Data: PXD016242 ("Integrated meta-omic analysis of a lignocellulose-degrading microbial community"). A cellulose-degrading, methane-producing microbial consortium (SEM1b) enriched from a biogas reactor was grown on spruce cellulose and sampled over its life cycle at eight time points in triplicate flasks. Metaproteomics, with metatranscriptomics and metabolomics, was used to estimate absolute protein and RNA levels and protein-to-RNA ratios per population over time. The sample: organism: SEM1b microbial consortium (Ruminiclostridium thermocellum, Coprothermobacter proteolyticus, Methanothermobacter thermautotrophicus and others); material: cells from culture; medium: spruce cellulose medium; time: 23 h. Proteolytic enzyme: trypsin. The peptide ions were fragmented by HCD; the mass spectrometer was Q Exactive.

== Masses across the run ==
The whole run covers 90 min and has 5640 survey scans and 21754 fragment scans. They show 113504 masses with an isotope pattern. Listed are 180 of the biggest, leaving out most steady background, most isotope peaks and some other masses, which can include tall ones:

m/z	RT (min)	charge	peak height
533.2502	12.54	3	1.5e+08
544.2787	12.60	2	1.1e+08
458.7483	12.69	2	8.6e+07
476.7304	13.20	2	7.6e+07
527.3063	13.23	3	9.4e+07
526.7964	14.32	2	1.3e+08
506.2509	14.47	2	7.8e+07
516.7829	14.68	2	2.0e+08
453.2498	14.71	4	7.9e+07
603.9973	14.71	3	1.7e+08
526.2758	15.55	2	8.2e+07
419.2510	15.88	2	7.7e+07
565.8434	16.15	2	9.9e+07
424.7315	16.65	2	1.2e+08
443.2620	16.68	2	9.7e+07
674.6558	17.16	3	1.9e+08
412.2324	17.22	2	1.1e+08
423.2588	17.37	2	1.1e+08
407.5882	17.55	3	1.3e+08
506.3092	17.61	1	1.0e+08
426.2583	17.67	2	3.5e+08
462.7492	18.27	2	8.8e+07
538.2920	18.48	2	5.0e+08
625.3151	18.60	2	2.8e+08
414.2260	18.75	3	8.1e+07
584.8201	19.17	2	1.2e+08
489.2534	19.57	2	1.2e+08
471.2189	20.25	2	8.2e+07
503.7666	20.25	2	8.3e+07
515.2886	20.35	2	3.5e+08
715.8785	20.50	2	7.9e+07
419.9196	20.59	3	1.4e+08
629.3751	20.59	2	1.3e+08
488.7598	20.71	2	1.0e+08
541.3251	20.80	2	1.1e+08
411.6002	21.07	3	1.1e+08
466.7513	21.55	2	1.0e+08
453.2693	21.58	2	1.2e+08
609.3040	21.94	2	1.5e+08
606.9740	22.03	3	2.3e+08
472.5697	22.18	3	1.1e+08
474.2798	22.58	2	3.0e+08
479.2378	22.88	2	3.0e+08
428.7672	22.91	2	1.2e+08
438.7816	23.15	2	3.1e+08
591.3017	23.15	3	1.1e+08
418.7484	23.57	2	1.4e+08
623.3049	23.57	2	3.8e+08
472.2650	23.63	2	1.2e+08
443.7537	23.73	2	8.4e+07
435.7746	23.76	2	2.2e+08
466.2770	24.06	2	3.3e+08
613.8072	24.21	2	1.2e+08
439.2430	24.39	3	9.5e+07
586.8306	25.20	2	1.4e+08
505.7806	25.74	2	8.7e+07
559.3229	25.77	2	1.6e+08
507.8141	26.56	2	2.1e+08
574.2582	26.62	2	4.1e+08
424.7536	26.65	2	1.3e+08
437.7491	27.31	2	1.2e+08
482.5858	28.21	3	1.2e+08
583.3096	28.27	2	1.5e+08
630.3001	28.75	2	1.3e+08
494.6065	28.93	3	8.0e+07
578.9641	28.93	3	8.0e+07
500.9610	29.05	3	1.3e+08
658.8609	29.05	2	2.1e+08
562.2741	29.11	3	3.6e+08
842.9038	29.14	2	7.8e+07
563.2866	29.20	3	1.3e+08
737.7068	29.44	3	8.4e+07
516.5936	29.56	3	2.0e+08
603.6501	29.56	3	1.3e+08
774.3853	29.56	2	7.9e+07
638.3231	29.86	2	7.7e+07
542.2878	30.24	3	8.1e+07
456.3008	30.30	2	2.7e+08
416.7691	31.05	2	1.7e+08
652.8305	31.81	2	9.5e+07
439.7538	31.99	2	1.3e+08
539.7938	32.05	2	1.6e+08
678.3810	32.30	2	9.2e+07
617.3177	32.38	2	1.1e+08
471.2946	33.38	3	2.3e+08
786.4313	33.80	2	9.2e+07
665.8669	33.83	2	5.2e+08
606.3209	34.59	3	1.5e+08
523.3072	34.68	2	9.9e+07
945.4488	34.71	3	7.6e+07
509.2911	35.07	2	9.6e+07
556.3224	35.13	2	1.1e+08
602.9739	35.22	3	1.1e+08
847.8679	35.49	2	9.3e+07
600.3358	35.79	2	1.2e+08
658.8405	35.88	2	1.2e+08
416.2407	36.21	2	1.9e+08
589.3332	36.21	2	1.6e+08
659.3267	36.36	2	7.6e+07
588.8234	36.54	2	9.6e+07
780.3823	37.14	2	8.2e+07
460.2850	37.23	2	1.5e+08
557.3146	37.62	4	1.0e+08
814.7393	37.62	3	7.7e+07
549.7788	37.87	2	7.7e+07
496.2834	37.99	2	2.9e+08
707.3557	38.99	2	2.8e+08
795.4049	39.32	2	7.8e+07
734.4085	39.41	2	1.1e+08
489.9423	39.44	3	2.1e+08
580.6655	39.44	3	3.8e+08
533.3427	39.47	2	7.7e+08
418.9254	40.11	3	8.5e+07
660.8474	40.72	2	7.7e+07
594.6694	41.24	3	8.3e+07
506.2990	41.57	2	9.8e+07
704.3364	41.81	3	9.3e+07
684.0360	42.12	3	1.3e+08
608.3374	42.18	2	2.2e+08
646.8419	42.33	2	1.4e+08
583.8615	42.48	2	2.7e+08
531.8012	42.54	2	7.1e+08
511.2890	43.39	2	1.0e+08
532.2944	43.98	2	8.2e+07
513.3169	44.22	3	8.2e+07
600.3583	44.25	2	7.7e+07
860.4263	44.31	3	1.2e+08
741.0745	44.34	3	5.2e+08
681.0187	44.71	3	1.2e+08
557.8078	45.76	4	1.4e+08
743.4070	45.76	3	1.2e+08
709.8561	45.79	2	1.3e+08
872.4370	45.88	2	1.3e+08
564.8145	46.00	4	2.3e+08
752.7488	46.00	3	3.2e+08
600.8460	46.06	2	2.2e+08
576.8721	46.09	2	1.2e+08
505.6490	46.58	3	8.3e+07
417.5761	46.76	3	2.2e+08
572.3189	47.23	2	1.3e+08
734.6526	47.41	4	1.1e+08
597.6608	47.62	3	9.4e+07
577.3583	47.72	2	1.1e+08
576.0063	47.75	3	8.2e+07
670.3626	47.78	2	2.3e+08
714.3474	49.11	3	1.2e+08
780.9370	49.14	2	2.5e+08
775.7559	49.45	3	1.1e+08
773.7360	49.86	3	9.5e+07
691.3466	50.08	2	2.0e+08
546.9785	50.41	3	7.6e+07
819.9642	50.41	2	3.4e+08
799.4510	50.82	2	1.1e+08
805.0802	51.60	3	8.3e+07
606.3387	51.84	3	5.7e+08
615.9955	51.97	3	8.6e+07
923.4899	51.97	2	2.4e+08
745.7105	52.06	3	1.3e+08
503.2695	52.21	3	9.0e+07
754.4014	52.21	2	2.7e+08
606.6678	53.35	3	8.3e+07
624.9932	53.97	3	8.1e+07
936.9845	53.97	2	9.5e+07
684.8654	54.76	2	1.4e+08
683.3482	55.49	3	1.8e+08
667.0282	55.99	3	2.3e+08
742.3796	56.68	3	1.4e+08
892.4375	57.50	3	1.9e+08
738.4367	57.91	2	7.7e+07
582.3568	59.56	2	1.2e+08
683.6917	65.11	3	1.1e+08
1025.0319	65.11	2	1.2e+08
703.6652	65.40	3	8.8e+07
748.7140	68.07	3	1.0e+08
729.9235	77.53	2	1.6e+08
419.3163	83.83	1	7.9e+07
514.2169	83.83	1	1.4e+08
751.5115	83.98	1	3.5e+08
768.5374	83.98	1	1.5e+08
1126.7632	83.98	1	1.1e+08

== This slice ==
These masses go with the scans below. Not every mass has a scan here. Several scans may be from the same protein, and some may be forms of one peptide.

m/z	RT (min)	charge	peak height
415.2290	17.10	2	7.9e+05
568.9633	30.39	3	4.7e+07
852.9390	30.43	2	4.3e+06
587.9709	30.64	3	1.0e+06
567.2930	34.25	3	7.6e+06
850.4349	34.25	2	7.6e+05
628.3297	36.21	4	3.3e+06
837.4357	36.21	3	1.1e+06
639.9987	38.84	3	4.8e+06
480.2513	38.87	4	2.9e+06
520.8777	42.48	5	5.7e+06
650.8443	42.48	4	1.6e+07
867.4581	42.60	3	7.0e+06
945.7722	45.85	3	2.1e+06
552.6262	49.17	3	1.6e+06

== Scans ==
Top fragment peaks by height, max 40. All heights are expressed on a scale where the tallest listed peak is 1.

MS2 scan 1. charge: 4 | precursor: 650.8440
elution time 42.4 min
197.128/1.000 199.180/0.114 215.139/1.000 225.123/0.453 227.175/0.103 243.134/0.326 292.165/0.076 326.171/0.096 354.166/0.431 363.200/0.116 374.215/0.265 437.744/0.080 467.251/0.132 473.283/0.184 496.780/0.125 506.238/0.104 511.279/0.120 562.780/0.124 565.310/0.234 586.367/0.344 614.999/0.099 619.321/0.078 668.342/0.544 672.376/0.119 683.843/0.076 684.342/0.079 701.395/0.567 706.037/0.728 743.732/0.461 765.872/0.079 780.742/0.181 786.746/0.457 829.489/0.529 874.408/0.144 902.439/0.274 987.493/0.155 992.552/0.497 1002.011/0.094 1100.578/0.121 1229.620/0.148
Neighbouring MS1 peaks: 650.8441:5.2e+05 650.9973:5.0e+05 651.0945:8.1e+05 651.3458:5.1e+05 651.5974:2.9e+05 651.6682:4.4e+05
Candidate peptides: {"ELELLC[Carbamidomethyl]LDRDTLHYKDLVAQR": "confident, 99%"}
Protein: Argininosuccinate synthase (argG, A3DBU1, Acetivibrio thermocellus)
Peak annotations: internal LL-CO = 199.180 | a2 = 215.139 | b2-H2O = 225.123 | internal LL = 227.175 | b2 = 243.134 | internal YK = 292.165 | b3-H2O = 354.166 | y3 = 374.215 | b4-H2O = 467.251 | y4 = 473.283 | y8++ = 496.780 | y9++ = 565.310 | y5 = 586.367 | y15+++ = 614.999 | y16+++ = 668.342 | y11++ = 672.376 | y6 = 701.395 | y17+++ = 706.037 | y18+++ = 743.732 | y19+++ = 786.746 | y7 = 829.489 | y8 = 992.552 | y16++ = 1002.011

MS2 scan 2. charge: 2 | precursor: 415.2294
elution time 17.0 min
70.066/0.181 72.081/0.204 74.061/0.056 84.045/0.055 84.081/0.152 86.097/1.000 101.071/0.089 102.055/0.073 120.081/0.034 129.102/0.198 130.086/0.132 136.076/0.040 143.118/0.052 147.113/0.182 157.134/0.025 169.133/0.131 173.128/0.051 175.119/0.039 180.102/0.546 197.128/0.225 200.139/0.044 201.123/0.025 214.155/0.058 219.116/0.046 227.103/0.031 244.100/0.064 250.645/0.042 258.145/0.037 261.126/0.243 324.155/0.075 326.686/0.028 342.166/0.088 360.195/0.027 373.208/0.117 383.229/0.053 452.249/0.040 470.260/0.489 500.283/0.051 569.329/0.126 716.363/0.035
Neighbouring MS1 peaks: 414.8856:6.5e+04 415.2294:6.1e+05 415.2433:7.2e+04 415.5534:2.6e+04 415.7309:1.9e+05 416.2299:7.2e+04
Candidate peptides: {"LM[Oxidation]VPPEK": "confident, 99%"}
Protein: Argininosuccinate synthase (argG, A3DBU1, Acetivibrio thermocellus)
Peak annotations: imm P = 70.066 | imm V = 72.081 | imm E-H2O = 84.045 | imm K-NH3 = 84.081 | imm L/I = 86.097 | imm E = 102.055 | y1-H2O = 129.102 | y1-NH3 = 130.086 | y1 = 147.113 | b2-CH4SO = 197.128 | internal PE = 227.103 | y2-H2O = 258.145 | b2 = 261.126 | internal PPE = 324.155 | b3 = 360.195 | y3 = 373.208 | p-CH4SO++ = 383.229 | y4-H2O = 452.249 | y4 = 470.260 | y5 = 569.329 | y6 = 716.363

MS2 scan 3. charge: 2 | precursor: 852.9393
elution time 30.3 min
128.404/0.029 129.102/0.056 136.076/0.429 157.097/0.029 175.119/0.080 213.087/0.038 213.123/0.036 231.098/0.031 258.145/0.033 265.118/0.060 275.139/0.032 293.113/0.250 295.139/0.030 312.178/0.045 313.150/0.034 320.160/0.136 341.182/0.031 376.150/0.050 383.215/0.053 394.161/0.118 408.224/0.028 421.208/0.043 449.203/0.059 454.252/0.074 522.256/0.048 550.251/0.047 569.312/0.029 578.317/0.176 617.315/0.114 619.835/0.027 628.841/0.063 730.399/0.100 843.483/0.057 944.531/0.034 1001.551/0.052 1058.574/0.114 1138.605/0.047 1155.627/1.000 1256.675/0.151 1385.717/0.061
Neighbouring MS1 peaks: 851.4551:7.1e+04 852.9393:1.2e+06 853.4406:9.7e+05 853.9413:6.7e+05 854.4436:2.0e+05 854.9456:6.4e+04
Candidate peptides: {"GVYETPGGTILYAAHR": "confident, 99%"}
Protein: Argininosuccinate synthase (argG, A3DBU1, Acetivibrio thermocellus)
Peak annotations: a2 = 129.102 | imm Y = 136.076 | b2 = 157.097 | y1 = 175.119 | internal ET-H2O = 213.087 | internal ET = 231.098 | internal YE-CO = 265.118 | internal YE = 293.113 | y2 = 312.178 | internal TPGG = 313.150 | b3 = 320.160 | internal YET-H2O = 376.150 | y3 = 383.215 | internal YET = 394.161 | a4 = 421.208 | b4 = 449.203 | y4 = 454.252 | a5 = 522.256 | b5 = 550.251 | y11-H2O++ = 569.312 | y11++ = 578.317 | y5 = 617.315 | y12-H2O++ = 619.835 | y12++ = 628.841 | y6 = 730.399 | y7 = 843.483 | y8 = 944.531 | y9 = 1001.551 | y10 = 1058.574 | y11-NH3 = 1138.605 | y11 = 1155.627 | y12 = 1256.675 | y13 = 1385.717

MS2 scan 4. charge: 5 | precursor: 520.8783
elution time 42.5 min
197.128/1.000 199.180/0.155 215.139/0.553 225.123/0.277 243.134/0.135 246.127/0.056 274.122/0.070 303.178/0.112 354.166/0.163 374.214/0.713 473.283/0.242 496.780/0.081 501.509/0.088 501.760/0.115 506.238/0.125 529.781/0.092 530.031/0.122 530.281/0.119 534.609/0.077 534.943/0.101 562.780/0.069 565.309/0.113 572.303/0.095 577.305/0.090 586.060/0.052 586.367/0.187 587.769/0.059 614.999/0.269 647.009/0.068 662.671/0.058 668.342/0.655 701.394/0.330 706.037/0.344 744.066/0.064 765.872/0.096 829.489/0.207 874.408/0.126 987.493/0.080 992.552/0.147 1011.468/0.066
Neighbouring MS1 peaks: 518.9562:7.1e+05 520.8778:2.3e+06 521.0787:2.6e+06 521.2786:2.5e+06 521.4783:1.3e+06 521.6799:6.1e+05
Same neutral mass as scan 1, in a different charge state and at about the same time. The peaks in common include that scan's y6, y7, y8, y8++, y9++, y15+++, y16+++ and y17+++.
Candidate peptides: {"ELELLC[Carbamidomethyl]LDRDTLHYKDLVAQR": "confident, 99%"}
Protein: Argininosuccinate synthase (argG, A3DBU1, Acetivibrio thermocellus)
Peak annotations: a2 = 215.139 | b2-H2O = 225.123 | b2 = 243.134 | internal LC[Carbamidomethyl]-CO = 246.127 | internal LC[Carbamidomethyl] = 274.122 | y2 = 303.178 | b3-H2O = 354.166 | y3 = 374.214 | y4 = 473.283 | y8++ = 496.780 | y9++ = 565.309 | y14+++ = 577.305 | y5 = 586.367 | y15+++ = 614.999 | y16+++ = 668.342 | y6 = 701.394 | y17+++ = 706.037 | y7 = 829.489 | y8 = 992.552

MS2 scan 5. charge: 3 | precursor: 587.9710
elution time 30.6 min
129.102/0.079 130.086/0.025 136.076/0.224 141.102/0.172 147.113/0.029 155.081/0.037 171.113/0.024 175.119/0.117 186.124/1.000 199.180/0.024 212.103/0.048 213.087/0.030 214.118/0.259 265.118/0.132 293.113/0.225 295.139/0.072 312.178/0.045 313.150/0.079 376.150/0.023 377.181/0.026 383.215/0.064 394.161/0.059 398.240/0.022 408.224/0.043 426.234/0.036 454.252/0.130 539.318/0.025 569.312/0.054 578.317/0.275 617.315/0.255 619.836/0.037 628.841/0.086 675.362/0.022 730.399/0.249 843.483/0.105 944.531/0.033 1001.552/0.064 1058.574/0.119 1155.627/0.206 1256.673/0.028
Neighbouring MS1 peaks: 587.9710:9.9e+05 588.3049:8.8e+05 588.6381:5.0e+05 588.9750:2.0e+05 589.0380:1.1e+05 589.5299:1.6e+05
Relative to scan 3, the neutral mass is about 57.03 Da heavier. Recurring here: scan 3's y7, y8, y9, y10, y11, y11++, y12 and y12++. Moved by the same mass: that scan's b2 to 214.118, b3 to 377.181.
Candidate peptides: {"[Carbamidomethyl]-GVYETPGGTILYAAHR": "likely, 70%", "something unlisted": "unlikely, 30%"}
Protein: Argininosuccinate synthase (argG, A3DBU1, Acetivibrio thermocellus), if the peptide is right
Peak annotations: imm Y = 136.076 | internal PG = 155.081 | y1 = 175.119 | a2 = 186.124 | internal PGG = 212.103 | b2 = 214.118 | internal YE-CO = 265.118 | internal YE = 293.113 | y2 = 312.178 | internal TPGG = 313.150 | internal YET-H2O = 376.150 | b3 = 377.181 | y3 = 383.215 | internal YET = 394.161 | internal PGGTI = 426.234 | y4 = 454.252 | internal PGGTIL = 539.318 | y11-H2O++ = 569.312 | y11++ = 578.317 | y5 = 617.315 | y12-H2O++ = 619.836 | y12++ = 628.841 | y6 = 730.399 | y7 = 843.483 | y8 = 944.531 | y9 = 1001.552 | y10 = 1058.574 | y11 = 1155.627 | y12 = 1256.673

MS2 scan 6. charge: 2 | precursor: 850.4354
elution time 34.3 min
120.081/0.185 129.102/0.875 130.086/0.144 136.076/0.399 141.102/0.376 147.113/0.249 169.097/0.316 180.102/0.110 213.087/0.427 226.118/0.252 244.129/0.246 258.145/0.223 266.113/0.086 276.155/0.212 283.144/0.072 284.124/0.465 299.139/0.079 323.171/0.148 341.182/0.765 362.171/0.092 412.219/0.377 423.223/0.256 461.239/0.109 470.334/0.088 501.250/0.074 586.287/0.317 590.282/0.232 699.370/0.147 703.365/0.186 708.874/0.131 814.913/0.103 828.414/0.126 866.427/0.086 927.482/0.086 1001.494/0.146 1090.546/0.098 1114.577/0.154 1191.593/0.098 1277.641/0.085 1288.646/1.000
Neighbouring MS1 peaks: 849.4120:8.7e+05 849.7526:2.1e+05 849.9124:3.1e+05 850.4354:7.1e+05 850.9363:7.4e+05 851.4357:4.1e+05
Candidate peptides: {"APDKPTYVEIYFEK": "confident, 99%"}
Protein: Argininosuccinate synthase (argG, A3DBU1, Acetivibrio thermocellus)
Peak annotations: imm F = 120.081 | y1-H2O = 129.102 | y1-NH3 = 130.086 | imm Y = 136.076 | a2 = 141.102 | y1 = 147.113 | b2 = 169.097 | internal PD = 213.087 | internal DK = 244.129 | y2-H2O = 258.145 | b3-H2O = 266.113 | y2 = 276.155 | b3 = 284.124 | internal PDK = 341.182 | internal PTY = 362.171 | b4 = 412.219 | y3 = 423.223 | internal PTYV = 461.239 | b9++ = 501.250 | y4 = 586.287 | internal PTYVE = 590.282 | y5 = 699.370 | internal PTYVEI = 703.365 | y11++ = 708.874 | y13++ = 814.913 | y6 = 828.414 | y7 = 927.482 | b9 = 1001.494 | y8 = 1090.546 | b10 = 1114.577 | y9 = 1191.593 | b11 = 1277.641 | y10 = 1288.646

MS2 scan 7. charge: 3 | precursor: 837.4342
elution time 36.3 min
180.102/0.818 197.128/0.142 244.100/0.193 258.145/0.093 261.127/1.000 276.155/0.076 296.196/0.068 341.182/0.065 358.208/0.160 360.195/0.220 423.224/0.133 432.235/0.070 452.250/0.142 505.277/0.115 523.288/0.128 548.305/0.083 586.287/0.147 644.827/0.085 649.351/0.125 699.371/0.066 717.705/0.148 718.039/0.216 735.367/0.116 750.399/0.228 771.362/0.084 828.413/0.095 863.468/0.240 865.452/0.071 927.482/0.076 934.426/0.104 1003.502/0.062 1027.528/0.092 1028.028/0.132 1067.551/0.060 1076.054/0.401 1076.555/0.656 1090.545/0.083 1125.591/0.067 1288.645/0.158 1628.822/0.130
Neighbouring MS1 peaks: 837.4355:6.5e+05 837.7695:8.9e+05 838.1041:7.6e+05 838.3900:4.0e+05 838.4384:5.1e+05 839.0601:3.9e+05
Relative to scan 6, the neutral mass is about 810.42 Da heavier. Shared peaks include scan 6's y2, y3, y4, y5, y6, y7, y8 and y10.
Candidate peptides: {"LM[Oxidation]VPPEKAPDKPTYVEIYFEK": "confident, 99%"}
Protein: Argininosuccinate synthase (argG, A3DBU1, Acetivibrio thermocellus)
Peak annotations: b2-CH4SO = 197.128 | y2-H2O = 258.145 | b2 = 261.127 | y2 = 276.155 | b3-CH4SO = 296.196 | y5-H2O++ = 341.182 | b3 = 360.195 | y3 = 423.224 | internal PPEK = 452.250 | internal PPEKA = 523.288 | y4 = 586.287 | y10++ = 644.827 | y5 = 699.371 | y18+++ = 717.705 | y18+++ iso1 = 718.039 | y6 = 828.413 | b8-NH3 = 865.452 | y7 = 927.482 | y17++ = 1027.528 | y17++ iso1 = 1028.028 | y18++ = 1076.054 | y18++ iso1 = 1076.555 | y8 = 1090.545 | y19++ = 1125.591 | y10 = 1288.645 | y13 = 1628.822

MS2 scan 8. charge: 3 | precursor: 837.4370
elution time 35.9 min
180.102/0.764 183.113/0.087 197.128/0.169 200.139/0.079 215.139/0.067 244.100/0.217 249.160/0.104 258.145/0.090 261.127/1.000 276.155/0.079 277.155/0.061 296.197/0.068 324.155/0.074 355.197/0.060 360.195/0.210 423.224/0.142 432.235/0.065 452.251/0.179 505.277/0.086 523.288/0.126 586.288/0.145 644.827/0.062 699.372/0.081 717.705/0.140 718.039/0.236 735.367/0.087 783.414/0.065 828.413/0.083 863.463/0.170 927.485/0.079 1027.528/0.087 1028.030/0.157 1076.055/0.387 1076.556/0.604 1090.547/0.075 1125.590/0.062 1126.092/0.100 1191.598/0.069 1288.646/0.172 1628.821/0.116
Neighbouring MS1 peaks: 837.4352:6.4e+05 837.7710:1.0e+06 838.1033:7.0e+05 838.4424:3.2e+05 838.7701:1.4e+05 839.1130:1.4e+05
The same precursor as scan 7 and at about the same time. Shared peaks include that scan's y8, y10, y10++, y13, y17++, y18++, y18+++ and y19++.
Candidate peptides: {"LM[Oxidation]VPPEKAPDKPTYVEIYFEK": "confident, 99%"}
Protein: Argininosuccinate synthase (argG, A3DBU1, Acetivibrio thermocellus)
Peak annotations: b2-CH4SO = 197.128 | internal KA = 200.139 | internal IY-CO = 249.160 | y2-H2O = 258.145 | b2 = 261.127 | y2 = 276.155 | internal IY = 277.155 | b3-CH4SO = 296.197 | internal PPE = 324.155 | internal PEK = 355.197 | b3 = 360.195 | y3 = 423.224 | internal PPEK = 452.251 | internal PPEKA = 523.288 | y4 = 586.288 | y10++ = 644.827 | y5 = 699.372 | y18+++ = 717.705 | y18+++ iso1 = 718.039 | y6 = 828.413 | y7 = 927.485 | y17++ = 1027.528 | y17++ iso1 = 1028.030 | y18++ = 1076.055 | y18++ iso1 = 1076.556 | y8 = 1090.547 | y19++ = 1125.590 | y19++ iso1 = 1126.092 | y9 = 1191.598 | y10 = 1288.646 | y13 = 1628.821

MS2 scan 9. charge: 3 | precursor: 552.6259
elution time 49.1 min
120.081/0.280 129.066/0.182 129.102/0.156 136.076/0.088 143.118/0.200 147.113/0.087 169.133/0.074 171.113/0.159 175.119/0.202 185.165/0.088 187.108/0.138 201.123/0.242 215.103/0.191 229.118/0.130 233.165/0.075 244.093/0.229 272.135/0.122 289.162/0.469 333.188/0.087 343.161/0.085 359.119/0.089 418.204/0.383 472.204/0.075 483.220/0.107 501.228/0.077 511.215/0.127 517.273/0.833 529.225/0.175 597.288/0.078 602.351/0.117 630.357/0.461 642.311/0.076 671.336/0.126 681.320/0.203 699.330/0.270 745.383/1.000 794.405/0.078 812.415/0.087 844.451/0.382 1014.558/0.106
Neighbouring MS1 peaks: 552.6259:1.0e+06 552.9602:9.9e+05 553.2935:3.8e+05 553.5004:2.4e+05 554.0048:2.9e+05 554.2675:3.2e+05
Candidate peptides: {"IGGEN[Deamidated]GIGIVDIVENR": "likely, 75%", "IGGEN[Deamidated]GIGIVDLVENR": "unlikely, 15%"}
Mass alone cannot separate the I and L versions.
Protein: Argininosuccinate synthase (argG, A3DBU1, Acetivibrio thermocellus)
Peak annotations for the leading candidate: a2 = 143.118 | b2 = 171.113 | y1 = 175.119 | internal VD-CO = 187.108 | internal DI-CO = 201.123 | internal VD = 215.103 | internal DI = 229.118 | internal EN = 244.093 | y2-NH3 = 272.135 | y2 = 289.162 | internal VEN = 343.161 | internal GGEN[Deamidated] = 359.119 | y3 = 418.204 | b5 = 472.204 | a6 = 501.228 | b6-H2O = 511.215 | y4 = 517.273 | b6 = 529.225 | y5 = 630.357 | b7 = 642.311 | a8 = 671.336 | b8-H2O = 681.320 | b8 = 699.330 | y6 = 745.383 | b9-H2O = 794.405 | b9 = 812.415 | y7 = 844.451 | y9 = 1014.558

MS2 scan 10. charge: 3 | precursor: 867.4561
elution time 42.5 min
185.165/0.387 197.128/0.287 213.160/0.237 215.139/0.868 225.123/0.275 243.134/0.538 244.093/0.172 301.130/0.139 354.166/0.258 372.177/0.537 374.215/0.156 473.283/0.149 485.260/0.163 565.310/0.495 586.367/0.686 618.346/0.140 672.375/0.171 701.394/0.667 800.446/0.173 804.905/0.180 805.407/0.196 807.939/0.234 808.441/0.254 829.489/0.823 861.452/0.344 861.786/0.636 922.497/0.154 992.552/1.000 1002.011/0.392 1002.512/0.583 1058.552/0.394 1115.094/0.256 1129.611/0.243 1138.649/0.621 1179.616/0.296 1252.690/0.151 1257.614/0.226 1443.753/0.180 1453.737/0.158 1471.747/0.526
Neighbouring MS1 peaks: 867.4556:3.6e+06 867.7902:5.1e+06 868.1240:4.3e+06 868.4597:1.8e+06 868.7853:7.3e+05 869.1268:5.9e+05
The same neutral mass as scan 1, in a different charge state and at about the same time. Shared peaks include scan 1's y4, y5, y6, y7, y8, y9++, y11++ and y16++.
Candidate peptides: {"ELELLC[Carbamidomethyl]LDRDTLHYKDLVAQR": "confident, 99%"}
Protein: Argininosuccinate synthase (argG, A3DBU1, Acetivibrio thermocellus)
Peak annotations: internal LV-CO = 185.165 | internal LV = 213.160 | a2 = 215.139 | b2-H2O = 225.123 | b2 = 243.134 | internal HY = 301.130 | b3-H2O = 354.166 | b3 = 372.177 | y3 = 374.215 | y4 = 473.283 | b4 = 485.260 | y9++ = 565.310 | y5 = 586.367 | y11++ = 672.375 | y6 = 701.394 | b13++ = 804.905 | b13++ iso1 = 805.407 | y13++ = 807.939 | y13++ iso1 = 808.441 | y7 = 829.489 | p-H2O+++ = 861.452 | p-NH3+++ = 861.786 | y8 = 992.552 | y16++ = 1002.011 | y16++ iso1 = 1002.512 | y17++ = 1058.552 | y18++ = 1115.094 | y9 = 1129.611 | y19++ = 1179.616 | b10 = 1257.614 | a12 = 1443.753 | b12-H2O = 1453.737 | b12 = 1471.747

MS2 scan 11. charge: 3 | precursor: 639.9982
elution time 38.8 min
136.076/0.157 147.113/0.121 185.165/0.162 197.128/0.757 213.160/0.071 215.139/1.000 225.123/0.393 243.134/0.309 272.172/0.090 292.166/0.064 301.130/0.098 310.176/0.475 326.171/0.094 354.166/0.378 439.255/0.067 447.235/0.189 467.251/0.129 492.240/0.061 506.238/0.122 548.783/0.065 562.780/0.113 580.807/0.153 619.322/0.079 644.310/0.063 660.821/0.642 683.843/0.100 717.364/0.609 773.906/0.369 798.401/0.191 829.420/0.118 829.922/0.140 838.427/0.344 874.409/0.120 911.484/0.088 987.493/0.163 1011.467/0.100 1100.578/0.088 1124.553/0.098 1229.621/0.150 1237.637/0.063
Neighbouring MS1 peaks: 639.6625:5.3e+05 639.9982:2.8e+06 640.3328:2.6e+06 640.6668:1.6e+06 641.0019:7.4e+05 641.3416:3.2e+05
Against scan 10, this peptide measures about 682.37 Da lighter. Recurring here: scan 10's b2. Moved by the same mass, divided by the ion's charge: scan 10's y7 to 147.113 (y1 here), y8 to 310.176 (y2 here), y9 to 447.235 (y3 here), y16++ to 660.821 (y10++ here), y17++ to 717.364 (y11++ here).
Candidate peptides: {"ELELLC[Carbamidomethyl]LDRDTLHYK": "confident, 99%"}
Protein: Argininosuccinate synthase (argG, A3DBU1, Acetivibrio thermocellus)
Peak annotations: imm Y = 136.076 | y1 = 147.113 | a2 = 215.139 | b2-H2O = 225.123 | b2 = 243.134 | y2-H2O = 292.166 | internal HY = 301.130 | y2 = 310.176 | b3-H2O = 354.166 | y3 = 447.235 | b4-H2O = 467.251 | y9++ = 580.807 | y10++ = 660.821 | y11++ = 717.364 | y12++ = 773.906 | y13-H2O++ = 829.420 | y13-H2O++ iso1 = 829.922 | y13++ = 838.427

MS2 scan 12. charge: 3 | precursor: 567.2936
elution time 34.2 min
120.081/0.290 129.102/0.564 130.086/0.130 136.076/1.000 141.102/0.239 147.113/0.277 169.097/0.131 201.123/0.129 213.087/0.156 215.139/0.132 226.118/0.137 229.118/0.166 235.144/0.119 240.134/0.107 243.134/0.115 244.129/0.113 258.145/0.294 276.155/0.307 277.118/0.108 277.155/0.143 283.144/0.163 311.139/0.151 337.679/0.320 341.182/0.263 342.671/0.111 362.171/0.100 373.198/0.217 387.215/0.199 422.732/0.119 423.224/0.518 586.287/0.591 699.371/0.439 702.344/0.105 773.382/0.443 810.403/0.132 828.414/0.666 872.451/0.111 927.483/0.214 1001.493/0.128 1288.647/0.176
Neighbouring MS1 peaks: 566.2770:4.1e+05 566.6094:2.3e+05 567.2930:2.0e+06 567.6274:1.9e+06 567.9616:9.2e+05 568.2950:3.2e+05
Same neutral mass as scan 6, in a different charge state and at about the same time. Recurring here: that scan's y1, y2, y3, y4, y5, y6, y7 and y10.
Candidate peptides: {"APDKPTYVEIYFEK": "confident, 99%"}
Protein: Argininosuccinate synthase (argG, A3DBU1, Acetivibrio thermocellus)
Peak annotations: imm F = 120.081 | y1-H2O = 129.102 | y1-NH3 = 130.086 | imm Y = 136.076 | a2 = 141.102 | y1 = 147.113 | b2 = 169.097 | internal VE-CO = 201.123 | internal PD = 213.087 | internal EI-CO = 215.139 | internal VE = 229.118 | internal EI = 243.134 | internal DK = 244.129 | y2-H2O = 258.145 | y2 = 276.155 | internal FE = 277.118 | internal IY = 277.155 | internal YF-CO = 283.144 | internal YF = 311.139 | y5-H2O++ = 341.182 | internal PTY = 362.171 | y3 = 423.224 | y4 = 586.287 | y5 = 699.371 | internal PDKPTY = 702.344 | b7 = 773.382 | y6-H2O = 810.403 | y6 = 828.414 | b8 = 872.451 | y7 = 927.483 | b9 = 1001.493 | y10 = 1288.647

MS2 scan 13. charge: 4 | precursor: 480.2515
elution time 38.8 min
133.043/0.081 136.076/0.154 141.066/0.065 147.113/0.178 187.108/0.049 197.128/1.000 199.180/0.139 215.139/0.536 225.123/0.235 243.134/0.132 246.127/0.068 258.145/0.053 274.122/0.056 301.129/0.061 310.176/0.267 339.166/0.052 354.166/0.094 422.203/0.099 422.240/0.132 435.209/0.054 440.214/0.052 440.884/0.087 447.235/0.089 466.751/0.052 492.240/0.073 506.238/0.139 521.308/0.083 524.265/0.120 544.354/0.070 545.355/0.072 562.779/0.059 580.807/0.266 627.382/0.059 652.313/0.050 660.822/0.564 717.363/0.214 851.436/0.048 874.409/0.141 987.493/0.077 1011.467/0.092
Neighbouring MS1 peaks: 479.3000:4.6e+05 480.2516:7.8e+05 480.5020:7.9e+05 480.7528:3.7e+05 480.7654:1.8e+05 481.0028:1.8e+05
The same neutral mass as scan 11, at another charge and at about the same time. Shared peaks include that scan's b2, y1, y2, y3, y9++, y10++ and y11++.
Candidate peptides: {"ELELLC[Carbamidomethyl]LDRDTLHYK": "confident, 99%"}
Protein: Argininosuccinate synthase (argG, A3DBU1, Acetivibrio thermocellus)
Peak annotations: imm C(cam) = 133.043 | imm Y = 136.076 | y1 = 147.113 | a2 = 215.139 | b2-H2O = 225.123 | b2 = 243.134 | internal LC[Carbamidomethyl]-CO = 246.127 | internal LC[Carbamidomethyl] = 274.122 | internal HY = 301.129 | y2 = 310.176 | b3-H2O = 354.166 | y10+++ = 440.884 | y3 = 447.235 | y7++ = 466.751 | y8++ = 524.265 | y9++ = 580.807 | y10-NH3++ = 652.313 | y10++ = 660.822 | y11++ = 717.363

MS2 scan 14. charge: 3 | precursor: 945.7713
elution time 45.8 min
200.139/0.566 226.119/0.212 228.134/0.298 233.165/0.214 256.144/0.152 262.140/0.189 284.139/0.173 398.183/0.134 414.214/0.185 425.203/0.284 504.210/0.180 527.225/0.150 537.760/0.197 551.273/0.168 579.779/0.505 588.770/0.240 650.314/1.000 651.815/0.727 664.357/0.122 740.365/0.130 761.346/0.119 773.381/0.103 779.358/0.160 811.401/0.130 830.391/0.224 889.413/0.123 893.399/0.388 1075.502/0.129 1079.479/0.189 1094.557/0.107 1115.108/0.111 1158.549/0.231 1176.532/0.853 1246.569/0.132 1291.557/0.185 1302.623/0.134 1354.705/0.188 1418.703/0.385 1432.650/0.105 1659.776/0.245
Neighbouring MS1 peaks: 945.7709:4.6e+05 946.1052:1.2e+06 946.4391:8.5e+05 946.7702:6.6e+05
Candidate peptides: {"NLWHLSHEGLDLEDPWNEPQYDK": "confident, 99%"}
Protein: Argininosuccinate synthase (argG, A3DBU1, Acetivibrio thermocellus)
Peak annotations: a2 = 200.139 | internal PQ = 226.119 | b2 = 228.134 | internal PW-CO = 256.144 | y2 = 262.140 | internal PW = 284.139 | internal PWN = 398.183 | b3 = 414.214 | y3 = 425.203 | internal PQYD = 504.210 | internal PWNE = 527.225 | b9++ = 537.760 | b4 = 551.273 | y9++ = 588.770 | y5 = 650.314 | b11++ = 651.815 | b5 = 664.357 | y6-H2O = 761.346 | y6 = 779.358 | b14++ = 830.391 | y7 = 893.399 | y8 = 1079.479 | y9 = 1176.532 | y10 = 1291.557 | b11 = 1302.623 | b14 = 1659.776

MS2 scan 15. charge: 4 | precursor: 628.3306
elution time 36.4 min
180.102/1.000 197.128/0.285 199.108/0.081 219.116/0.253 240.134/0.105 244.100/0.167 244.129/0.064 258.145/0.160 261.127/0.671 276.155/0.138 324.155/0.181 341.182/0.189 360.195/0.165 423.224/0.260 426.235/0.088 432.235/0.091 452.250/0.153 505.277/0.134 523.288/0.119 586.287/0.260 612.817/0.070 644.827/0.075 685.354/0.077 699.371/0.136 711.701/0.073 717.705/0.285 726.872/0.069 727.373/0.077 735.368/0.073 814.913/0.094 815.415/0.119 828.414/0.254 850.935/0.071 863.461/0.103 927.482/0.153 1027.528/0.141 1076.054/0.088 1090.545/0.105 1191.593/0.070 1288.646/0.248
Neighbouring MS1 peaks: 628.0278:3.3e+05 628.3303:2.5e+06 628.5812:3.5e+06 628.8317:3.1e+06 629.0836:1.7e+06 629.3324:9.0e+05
The same neutral mass as scan 8, in a different charge state and at about the same time. The peaks in common include that scan's y7, y8, y9, y10, y10++, y17++, y18++ and y18+++.
Candidate peptides: {"LM[Oxidation]VPPEKAPDKPTYVEIYFEK": "confident, 99%"}
Protein: Argininosuccinate synthase (argG, A3DBU1, Acetivibrio thermocellus)
Peak annotations: b2-CH4SO = 197.128 | internal PT = 199.108 | internal DK = 244.129 | y2-H2O = 258.145 | b2 = 261.127 | y2 = 276.155 | internal PPE = 324.155 | y5-H2O++ = 341.182 | b3 = 360.195 | y3 = 423.224 | internal PEKA = 426.235 | internal PPEK = 452.250 | internal PPEKA = 523.288 | y4 = 586.287 | y10++ = 644.827 | y17+++ = 685.354 | y5 = 699.371 | y18+++ = 717.705 | y13++ = 814.913 | y13++ iso1 = 815.415 | y6 = 828.414 | y7 = 927.482 | y17++ = 1027.528 | y18++ = 1076.054 | y8 = 1090.545 | y9 = 1191.593 | y10 = 1288.646

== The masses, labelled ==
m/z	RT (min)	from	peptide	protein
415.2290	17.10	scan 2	LM[Oxidation]VPPEK	argG
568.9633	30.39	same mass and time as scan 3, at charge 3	GVYETPGGTILYAAHR	argG
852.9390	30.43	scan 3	GVYETPGGTILYAAHR	argG
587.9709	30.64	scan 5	[Carbamidomethyl]-GVYETPGGTILYAAHR (uncertain)	argG, if the peptide is right
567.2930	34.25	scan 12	APDKPTYVEIYFEK	argG
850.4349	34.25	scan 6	APDKPTYVEIYFEK	argG
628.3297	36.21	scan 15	LM[Oxidation]VPPEKAPDKPTYVEIYFEK	argG
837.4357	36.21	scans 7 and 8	LM[Oxidation]VPPEKAPDKPTYVEIYFEK	argG
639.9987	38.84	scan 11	ELELLC[Carbamidomethyl]LDRDTLHYK	argG
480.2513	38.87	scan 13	ELELLC[Carbamidomethyl]LDRDTLHYK	argG
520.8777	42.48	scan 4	ELELLC[Carbamidomethyl]LDRDTLHYKDLVAQR	argG
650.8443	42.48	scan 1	ELELLC[Carbamidomethyl]LDRDTLHYKDLVAQR	argG
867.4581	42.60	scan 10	ELELLC[Carbamidomethyl]LDRDTLHYKDLVAQR	argG
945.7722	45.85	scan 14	NLWHLSHEGLDLEDPWNEPQYDK	argG
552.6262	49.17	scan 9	IGGEN[Deamidated]GIGIVDIVENR (I or L uncertain)	argG

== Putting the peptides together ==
- Scans 1, 2, 3, 4, 6, 7, 8, 9, 10, 11, 12, 13, 14 and 15: 8 peptides of Argininosuccinate synthase (argG, A3DBU1, Acetivibrio thermocellus). These scans cover residues 181-203, 207-227, 250-265 and 273-309 of its 405 residues. Scan 5 may belong here too.